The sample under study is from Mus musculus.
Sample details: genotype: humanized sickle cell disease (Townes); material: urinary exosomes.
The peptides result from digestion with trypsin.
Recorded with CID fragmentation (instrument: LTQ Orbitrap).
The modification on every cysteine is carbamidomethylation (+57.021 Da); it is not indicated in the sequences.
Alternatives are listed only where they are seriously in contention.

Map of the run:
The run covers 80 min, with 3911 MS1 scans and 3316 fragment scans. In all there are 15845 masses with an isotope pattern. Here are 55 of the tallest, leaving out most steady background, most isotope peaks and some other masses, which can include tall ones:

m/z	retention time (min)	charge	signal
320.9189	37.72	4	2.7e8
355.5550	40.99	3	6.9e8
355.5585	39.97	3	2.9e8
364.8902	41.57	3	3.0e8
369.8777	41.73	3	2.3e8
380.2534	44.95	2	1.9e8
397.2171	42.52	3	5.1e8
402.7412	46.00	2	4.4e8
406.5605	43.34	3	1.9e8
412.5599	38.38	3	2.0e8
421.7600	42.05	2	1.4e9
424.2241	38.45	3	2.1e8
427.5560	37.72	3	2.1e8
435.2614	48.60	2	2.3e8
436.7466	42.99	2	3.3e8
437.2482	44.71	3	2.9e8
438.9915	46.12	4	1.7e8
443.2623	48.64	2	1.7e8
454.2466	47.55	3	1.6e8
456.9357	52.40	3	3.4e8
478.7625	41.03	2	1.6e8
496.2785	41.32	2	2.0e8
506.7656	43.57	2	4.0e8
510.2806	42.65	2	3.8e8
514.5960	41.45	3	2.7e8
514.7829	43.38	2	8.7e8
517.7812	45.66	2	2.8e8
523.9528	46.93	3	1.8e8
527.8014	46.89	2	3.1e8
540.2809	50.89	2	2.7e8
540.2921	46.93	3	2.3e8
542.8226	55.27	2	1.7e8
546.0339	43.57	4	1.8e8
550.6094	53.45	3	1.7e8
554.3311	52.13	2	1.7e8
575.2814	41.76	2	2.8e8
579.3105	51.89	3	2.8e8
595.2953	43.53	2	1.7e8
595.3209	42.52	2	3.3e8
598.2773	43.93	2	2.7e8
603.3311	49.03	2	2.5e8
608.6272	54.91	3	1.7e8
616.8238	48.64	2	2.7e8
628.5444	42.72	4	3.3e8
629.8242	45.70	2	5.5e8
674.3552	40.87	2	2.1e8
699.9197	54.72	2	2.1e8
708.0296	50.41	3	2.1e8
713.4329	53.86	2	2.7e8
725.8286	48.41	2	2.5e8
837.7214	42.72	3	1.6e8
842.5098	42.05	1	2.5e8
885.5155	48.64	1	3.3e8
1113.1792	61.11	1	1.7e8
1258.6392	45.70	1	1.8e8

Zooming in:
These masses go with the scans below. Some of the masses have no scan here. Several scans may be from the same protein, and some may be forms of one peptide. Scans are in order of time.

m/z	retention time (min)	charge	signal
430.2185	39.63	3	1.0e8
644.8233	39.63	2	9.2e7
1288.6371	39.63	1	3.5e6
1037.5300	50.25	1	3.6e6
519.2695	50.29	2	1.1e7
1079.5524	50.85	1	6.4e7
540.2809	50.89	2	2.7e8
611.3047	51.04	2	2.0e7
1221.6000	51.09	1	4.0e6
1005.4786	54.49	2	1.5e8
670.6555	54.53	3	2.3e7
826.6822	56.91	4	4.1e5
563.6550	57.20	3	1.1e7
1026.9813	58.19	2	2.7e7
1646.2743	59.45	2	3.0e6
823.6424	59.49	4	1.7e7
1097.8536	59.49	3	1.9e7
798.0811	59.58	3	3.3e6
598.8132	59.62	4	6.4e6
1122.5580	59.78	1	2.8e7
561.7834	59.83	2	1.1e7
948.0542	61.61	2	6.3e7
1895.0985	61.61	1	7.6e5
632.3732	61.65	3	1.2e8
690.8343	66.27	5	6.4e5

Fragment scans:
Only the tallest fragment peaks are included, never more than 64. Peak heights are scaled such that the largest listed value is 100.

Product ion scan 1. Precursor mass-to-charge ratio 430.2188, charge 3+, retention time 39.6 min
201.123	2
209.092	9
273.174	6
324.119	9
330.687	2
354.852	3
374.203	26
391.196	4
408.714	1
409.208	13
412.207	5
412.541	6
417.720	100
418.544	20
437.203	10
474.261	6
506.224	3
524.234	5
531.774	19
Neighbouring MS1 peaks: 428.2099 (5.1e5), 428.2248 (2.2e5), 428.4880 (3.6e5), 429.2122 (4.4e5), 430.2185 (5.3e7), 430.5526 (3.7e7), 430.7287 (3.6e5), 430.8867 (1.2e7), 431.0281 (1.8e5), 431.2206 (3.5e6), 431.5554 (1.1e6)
Peptide call: EPDLSSDIKER
Assignment confidence: 0.99
Protein: Major urinary protein 11 (Mup11, P04938) (or a close relative)
Peak identities: int LS at 201.123 | b2-18 at 209.092 | y4(2+) at 273.174 | b3-18 at 324.119 | y5(2+) at 330.687 | y9(3+) at 354.852 | y6(2+) at 374.203 | y7-18(2+) at 408.714 | y7-17(2+) at 409.208 | y7(2+) at 417.720 | b4-18 at 437.203 | y8(2+) at 474.261 | b5-18 at 524.234 | y9(2+) at 531.774

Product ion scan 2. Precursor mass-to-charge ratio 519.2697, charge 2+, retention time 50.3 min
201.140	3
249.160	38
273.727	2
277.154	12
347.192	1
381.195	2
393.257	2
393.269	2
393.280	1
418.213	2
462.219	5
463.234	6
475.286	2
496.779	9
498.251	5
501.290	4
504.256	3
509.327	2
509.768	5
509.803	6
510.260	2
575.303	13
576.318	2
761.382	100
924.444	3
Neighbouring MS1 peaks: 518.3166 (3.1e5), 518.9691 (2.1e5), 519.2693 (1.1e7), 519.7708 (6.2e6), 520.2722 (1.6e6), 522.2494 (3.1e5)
Peptide call: LYWIDAEK
Assignment confidence: 0.99
Protein: Low-density lipoprotein receptor-related protein 2 (Lrp2, A2ARV4)
Peak identities: a2 at 249.160 | b2 at 277.154 | y3 at 347.192 | y6(2+) at 381.195 | y4 at 462.219 | b3 at 463.234 | precursor-18(2+) at 510.260 | y5 at 575.303 | b4 at 576.318 | y6 at 761.382 | y7 at 924.444

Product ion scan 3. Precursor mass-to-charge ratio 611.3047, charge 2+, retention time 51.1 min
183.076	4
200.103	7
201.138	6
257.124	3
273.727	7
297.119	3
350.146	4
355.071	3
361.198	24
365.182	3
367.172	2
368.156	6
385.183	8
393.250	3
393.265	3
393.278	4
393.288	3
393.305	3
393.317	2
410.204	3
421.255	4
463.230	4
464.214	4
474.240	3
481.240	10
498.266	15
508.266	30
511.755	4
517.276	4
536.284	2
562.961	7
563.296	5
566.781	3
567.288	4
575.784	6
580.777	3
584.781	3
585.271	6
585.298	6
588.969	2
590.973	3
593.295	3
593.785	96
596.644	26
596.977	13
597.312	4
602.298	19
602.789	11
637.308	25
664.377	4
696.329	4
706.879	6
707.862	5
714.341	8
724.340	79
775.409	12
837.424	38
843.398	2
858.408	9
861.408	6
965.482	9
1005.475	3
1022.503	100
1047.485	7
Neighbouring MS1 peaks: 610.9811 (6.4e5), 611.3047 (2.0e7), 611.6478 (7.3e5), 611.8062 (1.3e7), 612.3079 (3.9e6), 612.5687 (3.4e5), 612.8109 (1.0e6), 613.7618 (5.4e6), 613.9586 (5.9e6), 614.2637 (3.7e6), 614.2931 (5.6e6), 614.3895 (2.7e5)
Peptide call: AQGQLSEFWR
Assignment confidence: 0.99
Protein: Cathepsin E (Ctse, P70269)
Peak identities: b2-17 at 183.076 | b2 at 200.103 | b3 at 257.124 | y2 at 361.198 | b4-18 at 367.172 | b4-17 at 368.156 | b4 at 385.183 | y7-18(2+) at 474.240 | b5-17 at 481.240 | b5 at 498.266 | y3 at 508.266 | y8(2+) at 511.755 | y9-18(2+) at 566.781 | b6-18 at 567.288 | y9(2+) at 575.784 | b6 at 585.298 | precursor-18(2+) at 602.298 | precursor-17(2+) at 602.789 | y4 at 637.308 | b7-18 at 696.329 | b7 at 714.341 | y5 at 724.340 | y6 at 837.424 | b8-18 at 843.398 | b8 at 861.408 | y7 at 965.482 | y8-17 at 1005.475 | y8 at 1022.503 | b9 at 1047.485

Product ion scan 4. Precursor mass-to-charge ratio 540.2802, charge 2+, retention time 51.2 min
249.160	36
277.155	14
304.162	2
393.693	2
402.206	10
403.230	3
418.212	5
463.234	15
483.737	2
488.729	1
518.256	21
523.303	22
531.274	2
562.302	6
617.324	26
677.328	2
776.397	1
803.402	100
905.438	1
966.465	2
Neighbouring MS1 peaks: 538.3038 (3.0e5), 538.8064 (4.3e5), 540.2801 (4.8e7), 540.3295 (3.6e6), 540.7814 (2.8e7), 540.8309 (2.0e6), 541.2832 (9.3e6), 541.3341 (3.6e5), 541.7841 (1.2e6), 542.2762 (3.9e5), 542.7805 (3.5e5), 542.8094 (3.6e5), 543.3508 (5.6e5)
Peptide call: LYWVDVER
Assignment confidence: 0.99
Protein: Pro-epidermal growth factor (Egf, P01132)
Peak identities: a2 at 249.160 | b2 at 277.155 | y2 at 304.162 | y6-17(2+) at 393.693 | y6(2+) at 402.206 | y3 at 403.230 | b3 at 463.234 | y7(2+) at 483.737 | y4 at 518.256 | precursor-18(2+) at 531.274 | b4 at 562.302 | y5 at 617.324 | b5 at 677.328 | b6 at 776.397 | y6 at 803.402 | b7 at 905.438 | y7 at 966.465

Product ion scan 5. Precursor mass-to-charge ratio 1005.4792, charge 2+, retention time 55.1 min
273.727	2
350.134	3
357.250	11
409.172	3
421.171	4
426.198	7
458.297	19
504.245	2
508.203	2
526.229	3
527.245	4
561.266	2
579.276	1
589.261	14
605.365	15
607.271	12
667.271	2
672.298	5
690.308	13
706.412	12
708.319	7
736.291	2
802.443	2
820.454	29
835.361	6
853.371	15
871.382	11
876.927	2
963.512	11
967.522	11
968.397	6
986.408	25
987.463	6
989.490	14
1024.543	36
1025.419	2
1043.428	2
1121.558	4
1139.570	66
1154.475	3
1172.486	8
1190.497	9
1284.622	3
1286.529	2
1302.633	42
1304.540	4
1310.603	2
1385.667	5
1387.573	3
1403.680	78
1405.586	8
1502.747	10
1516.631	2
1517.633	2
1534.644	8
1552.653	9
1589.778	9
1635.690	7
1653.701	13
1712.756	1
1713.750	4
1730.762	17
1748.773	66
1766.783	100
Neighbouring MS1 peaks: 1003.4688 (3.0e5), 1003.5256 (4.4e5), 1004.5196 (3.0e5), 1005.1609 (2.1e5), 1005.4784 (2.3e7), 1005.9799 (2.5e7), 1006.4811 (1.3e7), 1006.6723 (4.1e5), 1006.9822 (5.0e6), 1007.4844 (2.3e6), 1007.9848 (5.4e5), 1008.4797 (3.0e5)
Peptide call: AGEYSVTYDGFNTFTIPK
Assignment confidence: 0.99
Protein: Major urinary protein 11 (Mup11, P04938) (or a close relative)
Peak identities: int GEY at 350.134 | y3 at 357.250 | b4 at 421.171 | y4 at 458.297 | b5 at 508.203 | a6 at 579.276 | b6-18 at 589.261 | y5 at 605.365 | b6 at 607.271 | b7-18 at 690.308 | y6 at 706.412 | b7 at 708.319 | y7-18 at 802.443 | y7 at 820.454 | b8-18 at 853.371 | b8 at 871.382 | y15(2+) at 876.927 | y8 at 967.522 | b9-18 at 968.397 | b9 at 986.408 | y9 at 1024.543 | b10-18 at 1025.419 | b10 at 1043.428 | y10-18 at 1121.558 | y10 at 1139.570 | b11-18 at 1172.486 | b11 at 1190.497 | y11-18 at 1284.622 | b12-18 at 1286.529 | y11 at 1302.633 | b12 at 1304.540 | y12-18 at 1385.667 | b13-18 at 1387.573 | y12 at 1403.680 | b13 at 1405.586 | y13 at 1502.747 | b14-18 at 1534.644 | b14 at 1552.653 | y14 at 1589.778 | b15-18 at 1635.690 | b15 at 1653.701 | b16-18 at 1748.773 | b16 at 1766.783

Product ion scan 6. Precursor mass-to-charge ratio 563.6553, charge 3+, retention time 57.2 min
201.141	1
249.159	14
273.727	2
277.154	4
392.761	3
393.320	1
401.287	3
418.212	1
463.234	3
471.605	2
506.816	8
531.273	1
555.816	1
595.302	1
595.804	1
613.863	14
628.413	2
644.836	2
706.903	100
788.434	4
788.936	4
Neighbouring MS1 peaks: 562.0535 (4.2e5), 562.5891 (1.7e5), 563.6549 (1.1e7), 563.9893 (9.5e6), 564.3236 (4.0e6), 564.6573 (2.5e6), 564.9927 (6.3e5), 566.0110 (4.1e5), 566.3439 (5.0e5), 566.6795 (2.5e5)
Against scan 4, the neutral mass is about 609.40 Da heavier. Shared peaks include that scan's b2 and b3. Shifted by that mass, divided by the ion's charge: scan 4's y6(2+) to 706.903 (y11(2+) here), y7(2+) to 788.434 (y12(2+) here).
Peptide call: LYWVDVERQVLLR
Assignment confidence: 0.99
Protein: Pro-epidermal growth factor (Egf, P01132)
Peak identities: a2 at 249.159 | b2 at 277.154 | y6(2+) at 392.761 | y3 at 401.287 | b3 at 463.234 | y11(3+) at 471.605 | y8(2+) at 506.816 | b8(2+) at 531.273 | y9-17(2+) at 555.816 | b9(2+) at 595.302 | b9(2+) isotope at 595.804 | y10(2+) at 613.863 | y5 at 628.413 | b10(2+) at 644.836 | y11(2+) at 706.903 | y12(2+) at 788.434 | y12(2+) isotope at 788.936

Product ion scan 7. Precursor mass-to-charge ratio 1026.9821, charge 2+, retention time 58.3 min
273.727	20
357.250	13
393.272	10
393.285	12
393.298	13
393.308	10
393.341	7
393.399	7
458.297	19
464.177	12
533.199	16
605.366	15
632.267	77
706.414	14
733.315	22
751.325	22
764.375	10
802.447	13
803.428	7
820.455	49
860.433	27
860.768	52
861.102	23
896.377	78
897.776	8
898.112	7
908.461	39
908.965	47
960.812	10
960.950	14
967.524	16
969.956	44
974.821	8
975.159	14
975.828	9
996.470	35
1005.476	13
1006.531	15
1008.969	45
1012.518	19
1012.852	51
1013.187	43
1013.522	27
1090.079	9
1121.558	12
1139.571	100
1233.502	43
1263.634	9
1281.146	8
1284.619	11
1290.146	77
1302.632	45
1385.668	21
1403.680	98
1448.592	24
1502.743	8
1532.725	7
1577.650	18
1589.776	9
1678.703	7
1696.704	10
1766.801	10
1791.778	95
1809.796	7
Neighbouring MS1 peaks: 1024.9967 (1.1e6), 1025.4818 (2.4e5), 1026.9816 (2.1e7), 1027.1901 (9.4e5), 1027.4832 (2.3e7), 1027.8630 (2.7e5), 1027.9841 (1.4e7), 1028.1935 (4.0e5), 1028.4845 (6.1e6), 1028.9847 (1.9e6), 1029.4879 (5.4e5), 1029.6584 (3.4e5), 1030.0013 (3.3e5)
Compared with scan 5, the neutral mass is about 43.01 Da heavier. Shared peaks include that scan's y6, y7, y8, y10, y11, y12, y13 and y14. Shifted by that mass: that scan's b4 to 464.177, b7 to 751.325, b11 to 1233.502, b13 to 1448.592, b15 to 1696.704.
Peptide call: (carb)-AGEYSVTYDGFNTFTIPK
Assignment confidence: 0.70
Protein: Major urinary protein 11 (Mup11, P04938) (or a close relative), if the peptide is right
Peak identities: y3 at 357.250 | y4 at 458.297 | b4 at 464.177 | b5-18 at 533.199 | y5 at 605.366 | b6-18 at 632.267 | y6 at 706.414 | b7-18 at 733.315 | b7 at 751.325 | y7-18 at 802.447 | y7-17 at 803.428 | y7 at 820.455 | b8-18 at 896.377 | y17-18(2+) at 960.950 | y8 at 967.524 | y17(2+) at 969.956 | y9-18 at 1006.531 | y10-18 at 1121.558 | y10 at 1139.571 | b11 at 1233.502 | y11-18 at 1284.619 | y11 at 1302.632 | y12-18 at 1385.668 | y12 at 1403.680 | b13 at 1448.592 | y13 at 1502.743 | b14-18 at 1577.650 | y14 at 1589.776 | b15-18 at 1678.703 | b15 at 1696.704 | b16-18 at 1791.778 | b16 at 1809.796

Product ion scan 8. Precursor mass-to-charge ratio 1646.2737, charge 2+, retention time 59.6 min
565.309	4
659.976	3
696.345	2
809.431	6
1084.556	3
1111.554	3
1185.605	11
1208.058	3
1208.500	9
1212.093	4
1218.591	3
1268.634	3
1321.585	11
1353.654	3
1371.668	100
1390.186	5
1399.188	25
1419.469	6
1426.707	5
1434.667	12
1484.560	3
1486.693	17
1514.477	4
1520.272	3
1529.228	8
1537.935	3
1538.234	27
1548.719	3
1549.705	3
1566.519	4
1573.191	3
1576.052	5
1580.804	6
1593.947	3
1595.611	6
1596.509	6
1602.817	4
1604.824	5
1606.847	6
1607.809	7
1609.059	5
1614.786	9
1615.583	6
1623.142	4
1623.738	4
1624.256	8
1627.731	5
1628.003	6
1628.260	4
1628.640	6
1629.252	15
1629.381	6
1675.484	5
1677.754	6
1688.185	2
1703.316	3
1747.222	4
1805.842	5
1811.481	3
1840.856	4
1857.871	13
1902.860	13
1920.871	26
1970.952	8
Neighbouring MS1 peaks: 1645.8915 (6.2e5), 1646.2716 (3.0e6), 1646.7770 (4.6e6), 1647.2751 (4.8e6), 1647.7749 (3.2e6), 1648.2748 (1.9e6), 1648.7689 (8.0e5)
Peptide call: TDYDNFLMAHLINEKDGETFQLMGLYGR
Assignment confidence: 0.99
Protein: Major urinary protein 11 (Mup11, P04938) (or a close relative)
Peak identities: y5 at 565.309 | y6 at 696.345 | y7 at 809.431 | y9 at 1084.556 | y10 at 1185.605 | b10 at 1208.500 | y21(2+) at 1212.093 | y22(2+) at 1268.634 | b11 at 1321.585 | y12-18 at 1353.654 | y12 at 1371.668 | y24-18(2+) at 1390.186 | y24(2+) at 1399.188 | b12 at 1434.667 | y13 at 1486.693 | y26-18(2+) at 1529.228 | y26(2+) at 1538.234 | b13 at 1548.719 | y14 at 1614.786 | b14 at 1677.754 | b15 at 1805.842 | y16-17 at 1840.856 | y16 at 1857.871 | b16-18 at 1902.860 | b16 at 1920.871 | y17 at 1970.952

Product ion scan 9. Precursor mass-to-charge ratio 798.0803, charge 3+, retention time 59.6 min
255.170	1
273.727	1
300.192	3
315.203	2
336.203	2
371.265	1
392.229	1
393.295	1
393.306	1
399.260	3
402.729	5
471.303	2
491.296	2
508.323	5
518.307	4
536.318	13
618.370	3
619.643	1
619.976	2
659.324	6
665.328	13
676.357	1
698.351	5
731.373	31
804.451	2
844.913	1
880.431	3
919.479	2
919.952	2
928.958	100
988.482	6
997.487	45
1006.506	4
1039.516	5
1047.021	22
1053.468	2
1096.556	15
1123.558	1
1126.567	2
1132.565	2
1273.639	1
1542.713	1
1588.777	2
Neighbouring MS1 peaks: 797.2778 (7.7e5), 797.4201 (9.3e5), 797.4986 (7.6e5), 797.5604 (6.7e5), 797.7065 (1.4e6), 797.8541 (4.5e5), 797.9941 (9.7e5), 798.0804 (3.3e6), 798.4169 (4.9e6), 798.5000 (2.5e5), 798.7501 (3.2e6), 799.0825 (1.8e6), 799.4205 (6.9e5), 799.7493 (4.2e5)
Peptide call: SIVVHPAAGYMFLSDWFRPAK
Assignment confidence: 0.99
Protein: Low-density lipoprotein receptor-related protein 2 (Lrp2, A2ARV4)
Peak identities: b3 at 300.192 | y3 at 315.203 | int VVH at 336.203 | a4 at 371.265 | b4 at 399.260 | y6(2+) at 402.729 | y4 at 471.303 | a5 at 508.323 | b5-18 at 518.307 | b5 at 536.318 | y5 at 618.370 | y18(3+) at 698.351 | y19(3+) at 731.373 | y6 at 804.451 | y14(2+) at 844.913 | y15(2+) at 880.431 | y7 at 919.479 | y16-18(2+) at 919.952 | y16(2+) at 928.958 | y17(2+) at 997.487 | y8 at 1006.506 | b18(2+) at 1039.516 | y18(2+) at 1047.021 | y19(2+) at 1096.556 | b20(2+) at 1123.558 | b11 at 1126.567 | b12 at 1273.639 | b15 at 1588.777

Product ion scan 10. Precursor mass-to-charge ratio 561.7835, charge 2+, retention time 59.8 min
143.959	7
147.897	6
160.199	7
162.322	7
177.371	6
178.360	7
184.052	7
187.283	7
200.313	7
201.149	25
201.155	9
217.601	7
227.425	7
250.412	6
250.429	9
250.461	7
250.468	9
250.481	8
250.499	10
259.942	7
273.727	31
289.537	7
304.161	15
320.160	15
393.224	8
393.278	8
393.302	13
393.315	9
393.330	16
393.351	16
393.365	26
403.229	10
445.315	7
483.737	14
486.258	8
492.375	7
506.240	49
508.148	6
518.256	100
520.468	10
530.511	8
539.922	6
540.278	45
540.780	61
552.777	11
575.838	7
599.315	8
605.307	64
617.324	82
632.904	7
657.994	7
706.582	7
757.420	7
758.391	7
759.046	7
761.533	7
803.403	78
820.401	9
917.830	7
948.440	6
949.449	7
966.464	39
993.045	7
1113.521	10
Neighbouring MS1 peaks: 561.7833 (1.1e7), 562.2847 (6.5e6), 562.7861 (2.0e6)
Relative to scan 4, the neutral mass is about 43.01 Da heavier. Recurring here: scan 4's y2, y3, y4, y5, y6, y7 and y7(2+). Moved by the same mass: scan 4's b2 to 320.160, b3 to 506.240, b4 to 605.307, b7 to 948.440.
Peptide call: (carb)-LYWVDVER
Assignment confidence: 0.90
Protein: Pro-epidermal growth factor (Egf, P01132)
Peak identities: y2 at 304.161 | b2 at 320.160 | y3 at 403.229 | y7(2+) at 483.737 | b3 at 506.240 | y4 at 518.256 | precursor-18(2+) at 552.777 | y5-18 at 599.315 | b4 at 605.307 | y5 at 617.324 | y6 at 803.403 | b7 at 948.440 | b7 isotope at 949.449 | y7 at 966.464

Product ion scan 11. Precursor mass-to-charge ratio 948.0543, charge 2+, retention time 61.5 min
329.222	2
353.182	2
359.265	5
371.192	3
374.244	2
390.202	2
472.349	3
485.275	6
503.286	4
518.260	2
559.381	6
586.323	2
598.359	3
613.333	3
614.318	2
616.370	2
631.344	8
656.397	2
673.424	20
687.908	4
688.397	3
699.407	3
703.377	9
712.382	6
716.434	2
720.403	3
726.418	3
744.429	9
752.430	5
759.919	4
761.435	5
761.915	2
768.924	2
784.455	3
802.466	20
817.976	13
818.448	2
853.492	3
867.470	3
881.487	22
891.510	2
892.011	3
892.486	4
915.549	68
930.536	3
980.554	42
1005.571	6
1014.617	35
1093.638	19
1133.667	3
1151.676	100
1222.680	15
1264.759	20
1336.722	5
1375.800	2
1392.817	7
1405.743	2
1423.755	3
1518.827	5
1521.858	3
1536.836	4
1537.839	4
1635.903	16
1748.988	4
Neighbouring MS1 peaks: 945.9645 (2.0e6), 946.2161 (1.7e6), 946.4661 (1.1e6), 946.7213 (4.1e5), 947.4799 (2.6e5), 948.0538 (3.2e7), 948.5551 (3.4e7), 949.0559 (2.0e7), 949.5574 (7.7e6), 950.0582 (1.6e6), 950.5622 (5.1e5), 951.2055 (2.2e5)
Peptide call: LFLEQIHVLENSLVLK
Assignment confidence: 0.99
Protein: Major urinary protein 11 (Mup11, P04938) (or a close relative)
Peak identities: int LEQ-18 at 353.182 | y3 at 359.265 | int LEQ at 371.192 | b3 at 374.244 | int FLE at 390.202 | y4 at 472.349 | b4-18 at 485.275 | b4 at 503.286 | int FLEQ at 518.260 | y5 at 559.381 | b5-18 at 613.333 | b5-17 at 614.318 | b5 at 631.344 | y6-17 at 656.397 | y6 at 673.424 | y12-18(2+) at 687.908 | y12-17(2+) at 688.397 | b12-18(2+) at 703.377 | b12(2+) at 712.382 | a6 at 716.434 | b6-18 at 726.418 | b6 at 744.429 | y13-18(2+) at 752.430 | b13-18(2+) at 759.919 | y13(2+) at 761.435 | b13(2+) at 768.924 | y7-18 at 784.455 | y7 at 802.466 | y14(2+) at 817.976 | a7 at 853.492 | b7 at 881.487 | y15(2+) at 891.510 | y15(2+) isotope at 892.011 | y8 at 915.549 | b8 at 980.554 | y9 at 1014.617 | b9 at 1093.638 | y10-18 at 1133.667 | y10 at 1151.676 | b10 at 1222.680 | y11 at 1264.759 | b11 at 1336.722 | y12-17 at 1375.800 | y12 at 1392.817 | b12-18 at 1405.743 | b12 at 1423.755 | b13-18 at 1518.827 | y13 at 1521.858 | b13 at 1536.836 | b13 isotope at 1537.839 | b14 at 1635.903 | b15 at 1748.988

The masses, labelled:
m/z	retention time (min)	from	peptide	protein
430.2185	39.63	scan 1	EPDLSSDIKER	Mup11 (or a close relative)
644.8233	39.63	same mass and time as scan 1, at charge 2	EPDLSSDIKER	Mup11 (or a close relative)
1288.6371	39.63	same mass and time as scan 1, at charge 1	EPDLSSDIKER	Mup11 (or a close relative)
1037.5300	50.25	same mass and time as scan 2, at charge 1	LYWIDAEK	Lrp2
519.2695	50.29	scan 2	LYWIDAEK	Lrp2
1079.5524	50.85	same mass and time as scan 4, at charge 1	LYWVDVER	Egf
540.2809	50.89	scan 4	LYWVDVER	Egf
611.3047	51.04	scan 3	AQGQLSEFWR	Ctse
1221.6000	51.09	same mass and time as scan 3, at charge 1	AQGQLSEFWR	Ctse
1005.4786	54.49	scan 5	AGEYSVTYDGFNTFTIPK	Mup11 (or a close relative)
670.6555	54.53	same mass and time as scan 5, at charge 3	AGEYSVTYDGFNTFTIPK	Mup11 (or a close relative)
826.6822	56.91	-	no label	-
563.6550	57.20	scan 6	LYWVDVERQVLLR	Egf
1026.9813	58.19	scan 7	(carb)-AGEYSVTYDGFNTFTIPK (uncertain)	Mup11 (or a close relative), if the peptide is right
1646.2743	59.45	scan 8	TDYDNFLMAHLINEKDGETFQLMGLYGR	Mup11 (or a close relative)
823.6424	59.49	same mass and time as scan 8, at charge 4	TDYDNFLMAHLINEKDGETFQLMGLYGR	Mup11 (or a close relative)
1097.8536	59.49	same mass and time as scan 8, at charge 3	TDYDNFLMAHLINEKDGETFQLMGLYGR	Mup11 (or a close relative)
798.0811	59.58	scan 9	SIVVHPAAGYMFLSDWFRPAK	Lrp2
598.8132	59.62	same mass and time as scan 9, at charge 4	SIVVHPAAGYMFLSDWFRPAK	Lrp2
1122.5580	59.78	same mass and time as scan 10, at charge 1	(carb)-LYWVDVER	Egf
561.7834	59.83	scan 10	(carb)-LYWVDVER	Egf
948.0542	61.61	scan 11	LFLEQIHVLENSLVLK	Mup11 (or a close relative)
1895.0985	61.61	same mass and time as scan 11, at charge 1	LFLEQIHVLENSLVLK	Mup11 (or a close relative)
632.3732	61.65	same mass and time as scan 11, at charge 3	LFLEQIHVLENSLVLK	Mup11 (or a close relative)
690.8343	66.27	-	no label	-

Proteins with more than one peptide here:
- Scans 1, 5, 8 and 11: 4 peptides of Major urinary protein 11 (Mup11, P04938). These scans cover residues 59-74 and 96-152 of its 181 residues. Each could also come from a close relative. Scan 7 may belong here too.
- Scans 2 and 9: 2 peptides of Low-density lipoprotein receptor-related protein 2 (Lrp2, A2ARV4). These scans cover residues 829-849 and 3243-3250 of its 4660 residues.
- Scans 4, 6 and 10: 2 peptides of Pro-epidermal growth factor (Egf, P01132). These scans cover residues 95-107 of its 1217 residues.